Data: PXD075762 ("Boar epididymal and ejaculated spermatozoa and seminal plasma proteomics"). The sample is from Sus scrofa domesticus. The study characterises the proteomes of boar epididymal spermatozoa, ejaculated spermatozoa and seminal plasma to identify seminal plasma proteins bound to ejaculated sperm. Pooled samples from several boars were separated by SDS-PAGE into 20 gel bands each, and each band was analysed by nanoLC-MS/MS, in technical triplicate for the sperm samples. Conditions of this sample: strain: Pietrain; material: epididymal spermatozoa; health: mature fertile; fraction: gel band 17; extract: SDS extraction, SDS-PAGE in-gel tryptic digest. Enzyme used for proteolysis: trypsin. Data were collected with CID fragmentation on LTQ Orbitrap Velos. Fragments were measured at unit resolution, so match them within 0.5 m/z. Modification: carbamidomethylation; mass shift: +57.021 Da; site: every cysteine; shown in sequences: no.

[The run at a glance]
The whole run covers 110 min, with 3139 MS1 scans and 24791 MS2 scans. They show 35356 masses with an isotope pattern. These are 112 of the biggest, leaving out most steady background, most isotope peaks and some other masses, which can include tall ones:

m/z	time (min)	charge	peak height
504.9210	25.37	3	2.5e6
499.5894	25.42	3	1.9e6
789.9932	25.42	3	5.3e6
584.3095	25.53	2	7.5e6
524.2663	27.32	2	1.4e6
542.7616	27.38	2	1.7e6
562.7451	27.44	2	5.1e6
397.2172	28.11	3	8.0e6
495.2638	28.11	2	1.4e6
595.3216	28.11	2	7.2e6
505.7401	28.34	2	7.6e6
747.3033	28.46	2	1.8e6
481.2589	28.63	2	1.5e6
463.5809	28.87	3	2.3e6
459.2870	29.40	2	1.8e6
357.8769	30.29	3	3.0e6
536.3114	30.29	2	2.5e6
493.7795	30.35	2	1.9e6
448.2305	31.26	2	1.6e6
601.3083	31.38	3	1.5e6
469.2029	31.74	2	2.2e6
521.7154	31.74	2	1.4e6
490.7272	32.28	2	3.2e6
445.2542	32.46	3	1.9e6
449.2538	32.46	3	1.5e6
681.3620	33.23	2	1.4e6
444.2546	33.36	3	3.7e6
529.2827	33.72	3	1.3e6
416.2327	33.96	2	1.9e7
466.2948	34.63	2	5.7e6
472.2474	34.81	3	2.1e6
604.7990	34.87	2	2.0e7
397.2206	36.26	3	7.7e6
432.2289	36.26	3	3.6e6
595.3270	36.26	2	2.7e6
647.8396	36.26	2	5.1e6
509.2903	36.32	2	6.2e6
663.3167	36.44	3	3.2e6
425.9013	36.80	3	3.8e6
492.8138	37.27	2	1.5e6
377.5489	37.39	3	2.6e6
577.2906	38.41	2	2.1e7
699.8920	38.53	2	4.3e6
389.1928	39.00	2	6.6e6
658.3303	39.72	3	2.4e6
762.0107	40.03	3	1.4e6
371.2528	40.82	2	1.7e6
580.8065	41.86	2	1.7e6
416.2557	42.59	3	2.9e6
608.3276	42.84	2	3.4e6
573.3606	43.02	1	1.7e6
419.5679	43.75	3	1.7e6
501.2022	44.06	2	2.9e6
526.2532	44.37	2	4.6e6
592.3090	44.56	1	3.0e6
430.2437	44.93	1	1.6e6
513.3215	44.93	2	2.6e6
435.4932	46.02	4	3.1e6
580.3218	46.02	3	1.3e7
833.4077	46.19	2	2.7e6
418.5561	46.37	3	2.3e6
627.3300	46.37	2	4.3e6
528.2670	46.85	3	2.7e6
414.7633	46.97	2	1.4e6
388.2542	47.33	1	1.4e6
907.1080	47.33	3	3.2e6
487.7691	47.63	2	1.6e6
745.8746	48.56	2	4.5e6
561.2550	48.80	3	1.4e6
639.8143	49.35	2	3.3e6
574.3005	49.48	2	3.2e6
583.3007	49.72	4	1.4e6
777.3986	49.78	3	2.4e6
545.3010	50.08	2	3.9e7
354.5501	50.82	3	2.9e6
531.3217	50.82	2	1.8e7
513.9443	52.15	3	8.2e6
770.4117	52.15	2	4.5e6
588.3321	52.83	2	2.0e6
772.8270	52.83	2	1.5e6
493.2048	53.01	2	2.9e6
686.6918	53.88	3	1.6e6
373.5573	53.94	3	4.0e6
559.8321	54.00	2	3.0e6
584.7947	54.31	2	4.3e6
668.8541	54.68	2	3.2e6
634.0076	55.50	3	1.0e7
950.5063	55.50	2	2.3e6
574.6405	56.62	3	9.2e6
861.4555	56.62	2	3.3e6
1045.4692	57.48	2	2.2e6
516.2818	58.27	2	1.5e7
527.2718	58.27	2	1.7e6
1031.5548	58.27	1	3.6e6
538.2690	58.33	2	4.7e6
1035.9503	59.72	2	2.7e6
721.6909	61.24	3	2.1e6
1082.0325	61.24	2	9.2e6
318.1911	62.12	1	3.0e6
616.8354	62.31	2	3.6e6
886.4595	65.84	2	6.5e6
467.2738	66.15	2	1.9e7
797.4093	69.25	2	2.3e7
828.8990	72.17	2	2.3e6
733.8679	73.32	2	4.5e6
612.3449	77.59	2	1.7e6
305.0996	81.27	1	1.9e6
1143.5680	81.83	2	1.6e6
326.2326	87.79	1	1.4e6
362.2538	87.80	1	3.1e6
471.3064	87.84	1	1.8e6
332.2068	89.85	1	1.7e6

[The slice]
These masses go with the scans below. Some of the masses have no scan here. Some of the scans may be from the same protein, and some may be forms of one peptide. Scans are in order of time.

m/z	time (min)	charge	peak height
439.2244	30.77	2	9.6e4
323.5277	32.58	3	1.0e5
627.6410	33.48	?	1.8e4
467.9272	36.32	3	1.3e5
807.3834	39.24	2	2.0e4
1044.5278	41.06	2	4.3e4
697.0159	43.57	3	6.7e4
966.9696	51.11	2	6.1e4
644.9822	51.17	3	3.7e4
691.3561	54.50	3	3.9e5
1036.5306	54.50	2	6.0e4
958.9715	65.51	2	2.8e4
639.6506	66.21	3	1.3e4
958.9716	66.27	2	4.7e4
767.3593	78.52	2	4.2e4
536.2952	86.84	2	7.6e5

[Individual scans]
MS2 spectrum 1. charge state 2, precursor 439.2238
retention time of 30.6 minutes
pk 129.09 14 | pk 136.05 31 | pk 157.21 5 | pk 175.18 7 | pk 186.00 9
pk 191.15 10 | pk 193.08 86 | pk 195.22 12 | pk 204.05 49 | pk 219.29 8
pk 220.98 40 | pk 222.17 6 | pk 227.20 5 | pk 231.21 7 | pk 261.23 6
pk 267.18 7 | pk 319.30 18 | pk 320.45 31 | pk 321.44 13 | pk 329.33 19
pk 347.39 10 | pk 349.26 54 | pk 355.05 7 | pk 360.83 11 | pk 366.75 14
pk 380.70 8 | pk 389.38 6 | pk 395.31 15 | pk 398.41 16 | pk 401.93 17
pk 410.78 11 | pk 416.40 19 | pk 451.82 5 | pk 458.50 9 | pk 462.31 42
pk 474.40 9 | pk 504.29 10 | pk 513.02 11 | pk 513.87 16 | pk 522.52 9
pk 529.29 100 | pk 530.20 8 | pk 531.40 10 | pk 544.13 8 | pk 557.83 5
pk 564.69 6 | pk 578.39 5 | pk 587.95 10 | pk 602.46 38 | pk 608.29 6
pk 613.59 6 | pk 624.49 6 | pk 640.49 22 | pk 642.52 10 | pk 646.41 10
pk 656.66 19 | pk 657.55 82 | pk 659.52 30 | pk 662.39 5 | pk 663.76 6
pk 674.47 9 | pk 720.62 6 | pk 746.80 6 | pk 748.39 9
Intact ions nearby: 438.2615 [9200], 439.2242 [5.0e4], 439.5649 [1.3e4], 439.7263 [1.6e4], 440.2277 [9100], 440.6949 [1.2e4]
Fragment annotation: 204.05 = y2, 319.30 = y3, 416.40 = y4, 529.29 = y5, 657.55 = y6, 329.33 = y6^2+, 410.78 = y7^2+, 220.98 = b2, 349.26 = b3, 462.31 = b4, 674.47 = b6, 640.49 = y6-NH3, 193.08 = a2, 136.05 = Y immonium, 530.20 = y5 isotope
Putative peptide: GYQLPDGK 99%
Protein: Actin related protein T3 (ACTRT3, A0A287BMQ2)

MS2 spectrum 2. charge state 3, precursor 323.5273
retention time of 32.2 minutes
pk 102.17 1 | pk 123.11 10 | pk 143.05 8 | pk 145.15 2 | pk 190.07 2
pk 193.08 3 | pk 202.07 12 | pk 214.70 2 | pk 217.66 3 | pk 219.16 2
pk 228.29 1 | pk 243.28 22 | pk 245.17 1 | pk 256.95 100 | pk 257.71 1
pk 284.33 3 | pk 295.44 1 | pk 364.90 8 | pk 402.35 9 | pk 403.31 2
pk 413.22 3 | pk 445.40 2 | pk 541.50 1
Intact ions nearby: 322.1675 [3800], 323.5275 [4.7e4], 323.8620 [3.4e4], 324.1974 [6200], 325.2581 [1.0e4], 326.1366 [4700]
Fragment annotation: 143.05 = a2, 256.95 = b5^2+ or y5^2+
Putative peptide: VAREGLPAR 25%
Protein: Uncharacterized protein (A0A4X1T362), if the peptide is right

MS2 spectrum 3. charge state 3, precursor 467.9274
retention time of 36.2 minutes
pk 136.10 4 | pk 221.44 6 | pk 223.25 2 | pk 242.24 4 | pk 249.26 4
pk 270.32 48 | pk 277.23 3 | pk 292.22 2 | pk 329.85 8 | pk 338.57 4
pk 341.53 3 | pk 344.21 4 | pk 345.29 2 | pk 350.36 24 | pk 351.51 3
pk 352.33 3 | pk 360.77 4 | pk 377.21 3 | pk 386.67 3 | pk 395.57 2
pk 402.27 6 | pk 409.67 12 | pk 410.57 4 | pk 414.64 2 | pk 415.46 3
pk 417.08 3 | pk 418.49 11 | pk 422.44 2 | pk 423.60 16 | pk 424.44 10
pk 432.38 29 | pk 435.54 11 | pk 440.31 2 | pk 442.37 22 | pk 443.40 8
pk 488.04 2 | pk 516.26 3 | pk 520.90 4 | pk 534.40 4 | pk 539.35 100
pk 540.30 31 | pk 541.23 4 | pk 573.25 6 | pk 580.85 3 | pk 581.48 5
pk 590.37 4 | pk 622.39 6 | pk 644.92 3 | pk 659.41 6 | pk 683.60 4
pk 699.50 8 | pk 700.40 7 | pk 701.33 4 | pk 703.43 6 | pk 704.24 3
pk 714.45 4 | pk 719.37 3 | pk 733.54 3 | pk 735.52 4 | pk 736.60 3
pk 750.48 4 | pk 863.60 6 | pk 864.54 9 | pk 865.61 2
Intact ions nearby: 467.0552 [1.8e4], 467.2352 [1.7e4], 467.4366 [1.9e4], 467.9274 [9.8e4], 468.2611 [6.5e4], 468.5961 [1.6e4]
Fragment annotation: 442.37 = y4, 539.35 = y5, 270.32 = y5^2+, 699.50 = y6, 350.36 = y6^2+, 435.54 = y8^2+, 242.24 = b2, 590.37 = b5, 703.43 = b6, 863.60 = b7, 432.38 = b7^2+, 136.10 = Y immonium, 443.40 = y4 isotope, 540.30 = y5 isotope, 704.24 = b6 isotope
Putative peptide: LKYQGLCPPVAR 99%
Protein: Angiotensin-converting enzyme (ACE, F1RRW5)

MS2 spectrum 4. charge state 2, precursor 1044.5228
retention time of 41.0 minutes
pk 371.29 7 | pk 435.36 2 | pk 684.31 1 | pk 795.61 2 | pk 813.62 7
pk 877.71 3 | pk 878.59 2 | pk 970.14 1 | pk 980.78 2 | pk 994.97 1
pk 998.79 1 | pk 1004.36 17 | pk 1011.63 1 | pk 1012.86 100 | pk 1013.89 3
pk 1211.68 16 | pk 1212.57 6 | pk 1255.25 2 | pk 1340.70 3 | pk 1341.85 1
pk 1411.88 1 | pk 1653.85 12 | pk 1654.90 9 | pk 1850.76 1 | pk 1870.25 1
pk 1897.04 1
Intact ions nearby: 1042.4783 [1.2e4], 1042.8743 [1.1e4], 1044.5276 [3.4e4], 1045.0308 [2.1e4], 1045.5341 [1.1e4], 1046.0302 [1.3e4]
Fragment annotation: 435.36 = y3, 877.71 = y7, 1211.68 = b10, 1340.70 = b11, 1653.85 = b14, 1897.04 = b16-NH3, 878.59 = y7 isotope, 1212.57 = b10 isotope, 1341.85 = b11 isotope, 1654.90 = b14 isotope
Putative peptide: RLQQTQNQVDEVVDIM[Oxidation]R 60%
Protein: Vesicle associated membrane protein 3 (VAMP3, A0A287BEC7), if the peptide is right

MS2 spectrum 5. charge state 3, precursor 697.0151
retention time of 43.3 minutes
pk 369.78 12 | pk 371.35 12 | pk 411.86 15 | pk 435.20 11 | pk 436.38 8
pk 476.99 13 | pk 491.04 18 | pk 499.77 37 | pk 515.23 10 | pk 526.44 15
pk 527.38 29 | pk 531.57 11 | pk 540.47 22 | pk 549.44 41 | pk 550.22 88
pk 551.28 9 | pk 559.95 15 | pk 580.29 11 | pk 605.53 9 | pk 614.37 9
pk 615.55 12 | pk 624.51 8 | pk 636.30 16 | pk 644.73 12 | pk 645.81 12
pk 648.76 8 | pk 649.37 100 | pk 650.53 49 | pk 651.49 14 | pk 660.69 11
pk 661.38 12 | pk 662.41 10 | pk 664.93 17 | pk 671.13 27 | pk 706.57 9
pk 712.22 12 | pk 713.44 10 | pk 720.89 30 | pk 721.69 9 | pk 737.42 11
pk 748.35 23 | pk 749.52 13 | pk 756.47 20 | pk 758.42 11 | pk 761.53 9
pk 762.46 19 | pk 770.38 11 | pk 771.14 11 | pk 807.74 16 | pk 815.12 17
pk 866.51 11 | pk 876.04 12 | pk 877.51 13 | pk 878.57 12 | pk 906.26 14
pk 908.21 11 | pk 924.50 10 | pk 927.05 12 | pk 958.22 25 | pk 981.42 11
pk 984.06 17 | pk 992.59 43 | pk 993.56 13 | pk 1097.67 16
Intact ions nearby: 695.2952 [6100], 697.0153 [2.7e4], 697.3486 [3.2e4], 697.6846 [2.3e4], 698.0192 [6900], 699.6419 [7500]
Fragment annotation: 435.20 = y3, 550.22 = y4, 649.37 = y5, 748.35 = y6, 877.51 = y7, 992.59 = y8, 527.38 = b4, 756.47 = b6, 499.77 = b8^2+, 1097.67 = b9, 549.44 = b9^2+, 720.89 = b12^2+, 770.38 = b13^2+, 958.22 = b16^2+ or y16-H2O^2+, 551.28 = y4 isotope, 650.53 = y5 isotope, 749.52 = y6 isotope, 993.56 = y8 isotope
Putative peptide: RLQ[Deamidated]QTQNQVDEVVDIM[Oxidation]R 25%; else RLQQ[Deamidated]TQNQVDEVVDIM[Oxidation]R 25%; else RLQQTQ[Deamidated]NQVDEVVDIM[Oxidation]R 25%; else RLQQTQN[Deamidated]QVDEVVDIM[Oxidation]R 10%
Too few site-determining ions to place the modification firmly.
Protein: Vesicle associated membrane protein 3 (VAMP3, A0A287BEC7)

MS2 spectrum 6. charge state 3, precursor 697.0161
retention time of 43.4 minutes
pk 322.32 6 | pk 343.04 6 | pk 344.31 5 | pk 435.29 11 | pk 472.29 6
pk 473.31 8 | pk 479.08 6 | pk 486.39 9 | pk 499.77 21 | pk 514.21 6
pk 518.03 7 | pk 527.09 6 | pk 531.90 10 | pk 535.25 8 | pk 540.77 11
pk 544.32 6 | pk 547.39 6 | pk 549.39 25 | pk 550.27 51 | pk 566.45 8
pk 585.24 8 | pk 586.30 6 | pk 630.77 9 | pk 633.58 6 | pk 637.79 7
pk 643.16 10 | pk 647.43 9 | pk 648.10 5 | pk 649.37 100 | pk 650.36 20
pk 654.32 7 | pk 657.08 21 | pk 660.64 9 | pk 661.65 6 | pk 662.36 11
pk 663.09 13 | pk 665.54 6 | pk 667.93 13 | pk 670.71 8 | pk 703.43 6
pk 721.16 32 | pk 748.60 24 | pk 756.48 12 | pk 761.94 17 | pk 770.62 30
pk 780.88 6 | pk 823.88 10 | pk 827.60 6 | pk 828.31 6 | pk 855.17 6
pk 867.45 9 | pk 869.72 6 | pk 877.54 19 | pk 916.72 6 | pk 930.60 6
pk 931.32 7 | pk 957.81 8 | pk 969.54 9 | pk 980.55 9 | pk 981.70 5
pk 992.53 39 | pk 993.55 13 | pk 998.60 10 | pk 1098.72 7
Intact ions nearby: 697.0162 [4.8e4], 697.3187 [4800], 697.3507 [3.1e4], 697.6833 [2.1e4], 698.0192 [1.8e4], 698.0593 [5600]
Fragment annotation: 322.32 = y2, 435.29 = y3, 550.27 = y4, 649.37 = y5, 748.60 = y6, 877.54 = y7, 992.53 = y8, 756.48 = b6, 998.60 = b8, 499.77 = b8^2+, 549.39 = b9^2+, 721.16 = b12^2+, 770.62 = b13^2+, 980.55 = b8-H2O, 662.36 = b11-H2O^2+, 650.36 = y5 isotope, 981.70 = b8-H2O isotope, 993.55 = y8 isotope
Putative peptide: RLQQ[Deamidated]TQNQVDEVVDIM[Oxidation]R 25%; else RLQ[Deamidated]QTQNQVDEVVDIM[Oxidation]R 25%; else RLQQTQ[Deamidated]NQVDEVVDIM[Oxidation]R 15%; else RLQQTQNQ[Deamidated]VDEVVDIM[Oxidation]R 15%
Too few site-determining ions to place the modification firmly.
Protein: Vesicle associated membrane protein 3 (VAMP3, A0A287BEC7)

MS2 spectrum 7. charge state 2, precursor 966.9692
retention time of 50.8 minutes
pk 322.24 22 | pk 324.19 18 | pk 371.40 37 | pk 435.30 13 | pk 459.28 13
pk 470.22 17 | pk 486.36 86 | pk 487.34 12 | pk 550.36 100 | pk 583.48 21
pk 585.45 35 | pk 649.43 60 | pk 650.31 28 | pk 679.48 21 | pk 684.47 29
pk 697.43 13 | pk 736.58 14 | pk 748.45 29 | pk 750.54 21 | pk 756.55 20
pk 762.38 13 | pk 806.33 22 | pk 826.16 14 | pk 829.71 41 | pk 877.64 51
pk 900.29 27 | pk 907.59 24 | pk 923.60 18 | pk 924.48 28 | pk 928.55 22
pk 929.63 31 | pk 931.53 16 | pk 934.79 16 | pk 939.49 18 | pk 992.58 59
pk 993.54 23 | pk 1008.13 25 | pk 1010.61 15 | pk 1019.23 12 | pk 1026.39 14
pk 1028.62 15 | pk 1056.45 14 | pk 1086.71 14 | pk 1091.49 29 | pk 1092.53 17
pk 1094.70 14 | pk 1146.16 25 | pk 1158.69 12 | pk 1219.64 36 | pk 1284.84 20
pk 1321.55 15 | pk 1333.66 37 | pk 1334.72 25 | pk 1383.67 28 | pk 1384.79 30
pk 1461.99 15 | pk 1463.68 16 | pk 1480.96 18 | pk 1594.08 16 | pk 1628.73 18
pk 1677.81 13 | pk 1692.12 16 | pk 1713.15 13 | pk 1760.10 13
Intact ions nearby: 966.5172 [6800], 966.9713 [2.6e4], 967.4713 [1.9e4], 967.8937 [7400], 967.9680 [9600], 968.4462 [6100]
Fragment annotation: 322.24 = y2, 435.30 = y3, 550.36 = y4, 649.43 = y5, 748.45 = y6, 877.64 = y7, 992.58 = y8, 1091.49 = y9, 1219.64 = y10, 1333.66 = y11, 371.40 = b3, 1056.45 = b9, 1383.67 = b12, 583.48 = b5-NH3, 697.43 = b6-NH3, 923.60 = b8-H2O, 924.48 = b8-NH3, 1028.62 = a9, 650.31 = y5 isotope, 993.54 = y8 isotope, 1092.53 = y9 isotope, 1334.72 = y11 isotope, 1384.79 = b12 isotope
Putative peptide: LQQ[Deamidated]TQNQVDEVVDIM[Oxidation]R 45%; else LQ[Deamidated]QTQNQVDEVVDIM[Oxidation]R 40%; else LQQTQ[Deamidated]NQVDEVVDIM[Oxidation]R 5%
Too few site-determining ions to place the modification firmly.
Protein: Vesicle associated membrane protein 3 (VAMP3, A0A287BEC7)

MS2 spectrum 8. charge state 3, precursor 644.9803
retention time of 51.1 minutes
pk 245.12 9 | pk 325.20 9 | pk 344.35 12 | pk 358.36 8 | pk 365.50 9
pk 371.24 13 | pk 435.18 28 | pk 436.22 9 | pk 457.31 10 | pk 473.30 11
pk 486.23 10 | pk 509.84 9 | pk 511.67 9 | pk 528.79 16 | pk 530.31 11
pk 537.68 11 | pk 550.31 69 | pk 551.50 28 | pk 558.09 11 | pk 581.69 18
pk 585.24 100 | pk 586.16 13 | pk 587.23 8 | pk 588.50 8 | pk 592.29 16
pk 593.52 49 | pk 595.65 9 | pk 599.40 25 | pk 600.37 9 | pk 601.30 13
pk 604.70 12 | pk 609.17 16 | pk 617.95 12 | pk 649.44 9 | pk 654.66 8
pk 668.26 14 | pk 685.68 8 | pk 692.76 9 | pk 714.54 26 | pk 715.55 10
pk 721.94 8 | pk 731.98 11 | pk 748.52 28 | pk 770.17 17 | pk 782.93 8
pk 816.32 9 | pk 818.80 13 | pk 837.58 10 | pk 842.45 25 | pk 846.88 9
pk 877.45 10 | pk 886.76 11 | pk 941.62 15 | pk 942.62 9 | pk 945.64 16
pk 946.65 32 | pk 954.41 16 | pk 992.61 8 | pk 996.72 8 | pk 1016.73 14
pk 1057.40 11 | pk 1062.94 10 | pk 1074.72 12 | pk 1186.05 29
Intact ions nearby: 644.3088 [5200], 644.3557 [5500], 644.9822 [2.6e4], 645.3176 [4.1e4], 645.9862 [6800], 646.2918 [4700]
Fragment annotation: 435.18 = y3, 550.31 = y4, 649.44 = y5, 325.20 = y5^2+, 748.52 = y6, 877.45 = y7, 992.61 = y8, 731.98 = y12^2+, 599.40 = b5, 714.54 = b6, 842.45 = b7, 941.62 = b8, 528.79 = b9^2+, 593.52 = b10^2+, 436.22 = y3 isotope, 551.50 = y4 isotope, 600.37 = b5 isotope, 715.55 = b6 isotope, 942.62 = b8 isotope
Putative peptide: LQQTQN[Deamidated]QVDEVVDIM[Oxidation]R 50%; else LQ[Deamidated]QTQNQVDEVVDIM[Oxidation]R 15%; else LQQTQ[Deamidated]NQVDEVVDIM[Oxidation]R 10%; else LQQTQNQ[Deamidated]VDEVVDIM[Oxidation]R 10%
Too few site-determining ions to place the modification firmly.
Protein: Vesicle associated membrane protein 3 (VAMP3, A0A287BEC7)

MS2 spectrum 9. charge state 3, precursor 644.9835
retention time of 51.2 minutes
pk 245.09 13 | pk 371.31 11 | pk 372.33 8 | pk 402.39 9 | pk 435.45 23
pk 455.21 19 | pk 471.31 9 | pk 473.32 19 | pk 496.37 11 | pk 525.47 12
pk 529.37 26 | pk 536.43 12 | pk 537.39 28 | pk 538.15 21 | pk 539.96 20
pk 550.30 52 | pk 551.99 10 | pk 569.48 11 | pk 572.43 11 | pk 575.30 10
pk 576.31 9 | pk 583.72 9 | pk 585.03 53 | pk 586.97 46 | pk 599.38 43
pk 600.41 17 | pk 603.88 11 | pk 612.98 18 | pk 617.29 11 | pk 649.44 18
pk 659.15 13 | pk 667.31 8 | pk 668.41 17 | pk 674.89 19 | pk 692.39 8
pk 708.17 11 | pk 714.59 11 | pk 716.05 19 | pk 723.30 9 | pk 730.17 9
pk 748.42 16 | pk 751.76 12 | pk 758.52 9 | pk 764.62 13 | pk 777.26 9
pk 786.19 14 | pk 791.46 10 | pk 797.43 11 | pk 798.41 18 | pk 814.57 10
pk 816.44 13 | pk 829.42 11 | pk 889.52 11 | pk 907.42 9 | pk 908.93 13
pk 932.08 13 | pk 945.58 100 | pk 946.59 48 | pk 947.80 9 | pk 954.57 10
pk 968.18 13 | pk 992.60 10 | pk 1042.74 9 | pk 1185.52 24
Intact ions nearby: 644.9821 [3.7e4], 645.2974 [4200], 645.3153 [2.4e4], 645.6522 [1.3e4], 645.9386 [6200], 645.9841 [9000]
Fragment annotation: 435.45 = y3, 550.30 = y4, 649.44 = y5, 748.42 = y6, 992.60 = y8, 667.31 = y11^2+, 371.31 = b3, 471.31 = b8^2+, 1185.52 = b10, 692.39 = b12^2+, 797.43 = b14-H2O^2+
Putative peptide: LQ[Deamidated]QTQNQVDEVVDIM[Oxidation]R 55%; else LQQ[Deamidated]TQNQVDEVVDIM[Oxidation]R 25%; else LQQTQ[Deamidated]NQVDEVVDIM[Oxidation]R 10%
Too few site-determining ions to place the modification firmly.
Protein: Vesicle associated membrane protein 3 (VAMP3, A0A287BEC7)

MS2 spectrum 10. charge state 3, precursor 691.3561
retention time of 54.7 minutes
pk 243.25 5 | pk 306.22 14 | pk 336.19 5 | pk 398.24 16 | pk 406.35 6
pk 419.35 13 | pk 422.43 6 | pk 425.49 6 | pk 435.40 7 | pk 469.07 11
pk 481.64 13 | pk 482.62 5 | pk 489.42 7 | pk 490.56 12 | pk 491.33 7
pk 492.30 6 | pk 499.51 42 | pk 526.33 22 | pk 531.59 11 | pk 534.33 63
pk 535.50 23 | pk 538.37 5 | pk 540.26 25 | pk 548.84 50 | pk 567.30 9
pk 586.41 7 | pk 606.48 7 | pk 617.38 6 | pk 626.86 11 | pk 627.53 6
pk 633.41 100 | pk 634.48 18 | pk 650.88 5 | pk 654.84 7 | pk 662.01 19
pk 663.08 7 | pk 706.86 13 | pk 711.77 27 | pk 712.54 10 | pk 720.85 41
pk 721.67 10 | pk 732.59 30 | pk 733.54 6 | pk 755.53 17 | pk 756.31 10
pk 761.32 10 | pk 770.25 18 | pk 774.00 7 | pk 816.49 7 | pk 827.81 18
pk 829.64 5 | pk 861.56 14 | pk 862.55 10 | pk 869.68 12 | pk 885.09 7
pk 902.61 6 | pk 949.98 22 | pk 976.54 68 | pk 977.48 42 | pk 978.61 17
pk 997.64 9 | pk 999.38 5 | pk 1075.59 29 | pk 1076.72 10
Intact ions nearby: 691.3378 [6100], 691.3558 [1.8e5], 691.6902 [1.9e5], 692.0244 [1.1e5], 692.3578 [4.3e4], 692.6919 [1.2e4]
Fragment annotation: 306.22 = y2, 419.35 = y3, 534.33 = y4, 633.41 = y5, 732.59 = y6, 861.56 = y7, 976.54 = y8, 1075.59 = y9, 538.37 = y9^2+, 774.00 = y13^2+, 398.24 = b3, 526.33 = b4, 627.53 = b5, 755.53 = b6, 435.40 = b7^2+, 997.64 = b8, 499.51 = b8^2+, 548.84 = b9^2+, 606.48 = b10^2+, 720.85 = b12^2+, 770.25 = b13^2+, 827.81 = b14^2+, 490.56 = b8-H2O^2+, 662.01 = b11-H2O^2+, 535.50 = y4 isotope, 634.48 = y5 isotope, 733.54 = y6 isotope, 862.55 = y7 isotope, 977.48 = y8 isotope, 1076.72 = y9 isotope
Putative peptide: RLQQTQNQVDEVVDIMR 99%
Protein: Vesicle associated membrane protein 3 (VAMP3, A0A287BEC7)

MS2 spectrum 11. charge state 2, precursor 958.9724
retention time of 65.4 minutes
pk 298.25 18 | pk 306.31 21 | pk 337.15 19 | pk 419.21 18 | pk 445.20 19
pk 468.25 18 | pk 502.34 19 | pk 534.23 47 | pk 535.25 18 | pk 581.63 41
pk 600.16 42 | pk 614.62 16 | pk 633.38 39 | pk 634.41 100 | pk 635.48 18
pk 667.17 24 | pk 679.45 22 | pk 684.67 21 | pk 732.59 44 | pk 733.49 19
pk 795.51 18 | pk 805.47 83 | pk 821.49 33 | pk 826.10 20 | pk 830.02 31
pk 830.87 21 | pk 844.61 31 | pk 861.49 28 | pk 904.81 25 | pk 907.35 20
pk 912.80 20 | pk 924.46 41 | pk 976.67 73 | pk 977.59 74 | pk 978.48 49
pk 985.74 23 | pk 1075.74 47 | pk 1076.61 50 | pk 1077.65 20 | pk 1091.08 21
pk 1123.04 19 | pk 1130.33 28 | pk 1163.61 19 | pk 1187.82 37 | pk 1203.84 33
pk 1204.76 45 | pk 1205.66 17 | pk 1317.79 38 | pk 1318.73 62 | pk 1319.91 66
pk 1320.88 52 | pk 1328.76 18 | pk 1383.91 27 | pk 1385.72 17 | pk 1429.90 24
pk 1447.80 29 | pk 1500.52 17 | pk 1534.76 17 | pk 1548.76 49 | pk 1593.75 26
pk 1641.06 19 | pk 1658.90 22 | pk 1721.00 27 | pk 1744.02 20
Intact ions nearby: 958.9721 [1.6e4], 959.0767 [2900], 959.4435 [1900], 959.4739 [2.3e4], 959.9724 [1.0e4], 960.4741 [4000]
Fragment annotation: 306.31 = y2, 534.23 = y4, 633.38 = y5, 732.59 = y6, 861.49 = y7, 976.67 = y8, 1075.74 = y9, 1204.76 = y10, 1318.73 = y11, 1383.91 = b12, 844.61 = y7-NH3, 1429.90 = y12-NH3, 1658.90 = y14-NH3, 535.25 = y4 isotope, 733.49 = y6 isotope, 1205.66 = y10 isotope
Putative peptide: LQQTQNQ[Deamidated]VDEVVDIMR 25%; else LQQ[Deamidated]TQNQVDEVVDIMR 20%; else LQQTQN[Deamidated]QVDEVVDIMR 20%; else LQ[Deamidated]QTQNQVDEVVDIMR 15%
Too few site-determining ions to place the modification firmly.
Protein: Vesicle associated membrane protein 3 (VAMP3, A0A287BEC7)

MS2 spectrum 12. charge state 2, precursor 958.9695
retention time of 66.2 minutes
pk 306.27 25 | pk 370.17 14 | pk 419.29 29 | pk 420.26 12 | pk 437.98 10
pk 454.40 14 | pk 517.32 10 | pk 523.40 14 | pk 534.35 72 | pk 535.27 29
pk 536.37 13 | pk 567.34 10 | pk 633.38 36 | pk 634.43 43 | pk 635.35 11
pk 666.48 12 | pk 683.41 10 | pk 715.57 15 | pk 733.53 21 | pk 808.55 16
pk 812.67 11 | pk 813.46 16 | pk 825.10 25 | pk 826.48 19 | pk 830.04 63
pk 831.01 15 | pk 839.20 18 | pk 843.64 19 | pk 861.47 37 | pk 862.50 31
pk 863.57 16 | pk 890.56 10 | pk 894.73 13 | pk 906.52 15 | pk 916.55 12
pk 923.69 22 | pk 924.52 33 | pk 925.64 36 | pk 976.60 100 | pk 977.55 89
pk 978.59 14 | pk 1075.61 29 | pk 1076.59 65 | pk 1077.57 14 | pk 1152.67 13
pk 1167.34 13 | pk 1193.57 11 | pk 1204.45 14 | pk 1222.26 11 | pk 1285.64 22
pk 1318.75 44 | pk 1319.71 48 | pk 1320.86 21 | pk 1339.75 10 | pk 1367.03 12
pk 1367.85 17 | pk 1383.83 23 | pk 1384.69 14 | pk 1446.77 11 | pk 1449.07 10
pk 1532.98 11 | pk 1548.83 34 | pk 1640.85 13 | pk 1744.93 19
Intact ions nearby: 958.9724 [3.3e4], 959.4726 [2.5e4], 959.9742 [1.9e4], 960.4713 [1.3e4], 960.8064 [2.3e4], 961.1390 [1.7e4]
Against scan 10, the neutral mass is about 155.12 Da lighter. Shared peaks include scan 10's y2, y3, y4, y5, y7, y8 and y9.
Fragment annotation: 306.27 = y2, 419.29 = y3, 534.35 = y4, 633.38 = y5, 861.47 = y7, 976.60 = y8, 1075.61 = y9, 1318.75 = y11, 1446.77 = y12, 370.17 = b3, 1383.83 = b12, 517.32 = y4-NH3, 454.40 = b4-NH3, 924.52 = b8-NH3, 535.27 = y4 isotope, 1384.69 = b12 isotope
Putative peptide: LQQTQNQ[Deamidated]VDEVVDIMR 85%; else LQQTQN[Deamidated]QVDEVVDIMR 10%
Too few site-determining ions to place the modification firmly.
Protein: Vesicle associated membrane protein 3 (VAMP3, A0A287BEC7)

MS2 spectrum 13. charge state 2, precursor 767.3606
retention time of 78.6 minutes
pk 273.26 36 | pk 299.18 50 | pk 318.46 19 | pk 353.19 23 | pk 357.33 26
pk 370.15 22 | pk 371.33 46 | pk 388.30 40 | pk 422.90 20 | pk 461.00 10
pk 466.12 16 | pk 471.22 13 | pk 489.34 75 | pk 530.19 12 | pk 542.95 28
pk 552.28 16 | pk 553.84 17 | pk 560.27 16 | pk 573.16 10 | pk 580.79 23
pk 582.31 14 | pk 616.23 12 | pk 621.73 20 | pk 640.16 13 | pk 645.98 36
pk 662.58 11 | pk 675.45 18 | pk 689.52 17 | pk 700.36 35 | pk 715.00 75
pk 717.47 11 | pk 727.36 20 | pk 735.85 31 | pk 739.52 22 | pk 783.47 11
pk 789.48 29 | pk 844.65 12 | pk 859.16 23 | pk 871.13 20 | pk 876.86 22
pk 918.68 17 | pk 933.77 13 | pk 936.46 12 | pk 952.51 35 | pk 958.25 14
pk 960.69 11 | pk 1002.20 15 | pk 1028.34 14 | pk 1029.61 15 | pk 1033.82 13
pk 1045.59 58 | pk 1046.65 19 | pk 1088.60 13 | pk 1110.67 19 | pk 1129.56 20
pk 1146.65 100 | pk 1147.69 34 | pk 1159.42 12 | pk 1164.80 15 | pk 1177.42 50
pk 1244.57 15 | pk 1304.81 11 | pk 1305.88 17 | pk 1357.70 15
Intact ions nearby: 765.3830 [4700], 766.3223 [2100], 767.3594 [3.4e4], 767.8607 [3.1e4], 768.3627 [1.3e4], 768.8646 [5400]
Fragment annotation: 388.30 = y4, 489.34 = y5, 675.45 = y6, 789.48 = y7, 952.51 = y8, 357.33 = b3, 582.31 = b5, 1045.59 = b8, 1146.65 = b9, 1357.70 = b11, 273.26 = y3-H2O, 727.36 = b6-H2O, 1129.56 = b9-NH3, 717.47 = a6, 1046.65 = b8 isotope, 1147.69 = b9 isotope
Putative peptide: LGWPQYNWTPNSA 99%
Protein: Angiotensin-converting enzyme (ACE, F1RRW5)

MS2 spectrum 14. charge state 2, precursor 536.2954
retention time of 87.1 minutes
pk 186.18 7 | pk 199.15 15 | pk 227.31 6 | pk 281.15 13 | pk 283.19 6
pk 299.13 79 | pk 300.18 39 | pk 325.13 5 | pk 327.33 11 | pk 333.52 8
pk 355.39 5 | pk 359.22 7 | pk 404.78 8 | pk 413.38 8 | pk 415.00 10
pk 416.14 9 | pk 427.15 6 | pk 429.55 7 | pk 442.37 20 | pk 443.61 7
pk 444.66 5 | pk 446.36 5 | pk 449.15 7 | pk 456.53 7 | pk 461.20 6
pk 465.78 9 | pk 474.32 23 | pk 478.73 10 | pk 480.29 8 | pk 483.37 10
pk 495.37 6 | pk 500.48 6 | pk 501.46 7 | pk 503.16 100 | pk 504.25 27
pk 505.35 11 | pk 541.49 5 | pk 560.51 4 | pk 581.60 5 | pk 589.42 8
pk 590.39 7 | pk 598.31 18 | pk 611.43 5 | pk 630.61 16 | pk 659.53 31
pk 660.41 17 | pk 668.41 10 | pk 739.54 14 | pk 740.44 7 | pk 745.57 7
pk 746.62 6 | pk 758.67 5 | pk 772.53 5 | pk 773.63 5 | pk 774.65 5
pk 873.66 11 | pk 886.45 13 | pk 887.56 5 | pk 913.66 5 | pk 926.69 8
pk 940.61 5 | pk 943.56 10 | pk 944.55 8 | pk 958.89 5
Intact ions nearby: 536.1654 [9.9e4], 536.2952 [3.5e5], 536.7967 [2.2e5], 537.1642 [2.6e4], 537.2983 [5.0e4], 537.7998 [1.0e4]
Fragment annotation: 474.32 = y5, 589.42 = y6, 660.41 = y7, 886.45 = y9, 943.56 = y10, 186.18 = b2, 283.19 = b3, 483.37 = b5, 598.31 = b6, 887.56 = y9 isotope
Putative peptide: KGPEADAGKAK 50%
Protein: C2H2-type domain-containing protein (TSHZ1, A0A8D0P234), if the peptide is right

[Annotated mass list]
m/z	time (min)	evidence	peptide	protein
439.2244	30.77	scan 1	GYQLPDGK	ACTRT3
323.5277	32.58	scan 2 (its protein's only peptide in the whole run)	VAREGLPAR (only a guess)	Uncharacterized protein (A0A4X1T362), if the peptide is right (rests on one peptide)
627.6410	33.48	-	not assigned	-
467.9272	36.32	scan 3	LKYQGLCPPVAR	ACE
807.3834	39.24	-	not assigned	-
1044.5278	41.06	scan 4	RLQQTQNQVDEVVDIM[Oxidation]R (uncertain)	VAMP3, if the peptide is right
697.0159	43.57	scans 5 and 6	RLQQ[Deamidated]TQNQVDEVVDIM[Oxidation]R (site uncertain)	VAMP3
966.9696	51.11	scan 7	LQQ[Deamidated]TQNQVDEVVDIM[Oxidation]R (site uncertain)	VAMP3
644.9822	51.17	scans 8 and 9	LQ[Deamidated]QTQNQVDEVVDIM[Oxidation]R (site uncertain)	VAMP3
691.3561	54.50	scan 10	RLQQTQNQVDEVVDIMR	VAMP3
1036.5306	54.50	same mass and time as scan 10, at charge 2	RLQQTQNQVDEVVDIMR	VAMP3
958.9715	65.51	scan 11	LQQTQNQ[Deamidated]VDEVVDIMR (site uncertain)	VAMP3
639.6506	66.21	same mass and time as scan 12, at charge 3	LQQTQNQ[Deamidated]VDEVVDIMR (site uncertain)	VAMP3
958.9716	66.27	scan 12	LQQTQNQ[Deamidated]VDEVVDIMR (site uncertain)	VAMP3
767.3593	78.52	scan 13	LGWPQYNWTPNSA	ACE
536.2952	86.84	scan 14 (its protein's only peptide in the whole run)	KGPEADAGKAK (uncertain)	TSHZ1, if the peptide is right (rests on one peptide)

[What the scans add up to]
- Scans 3 and 13: 2 peptides of Angiotensin-converting enzyme (ACE, F1RRW5). These scans cover residues 1098-1109 and 1222-1234 of its 1309 residues.
- Scans 5, 6, 7, 8, 9, 10, 11 and 12: 2 peptides of Vesicle associated membrane protein 3 (VAMP3, A0A287BEC7). These scans cover residues 17-33 of its 216 residues. Scan 4 may belong here too.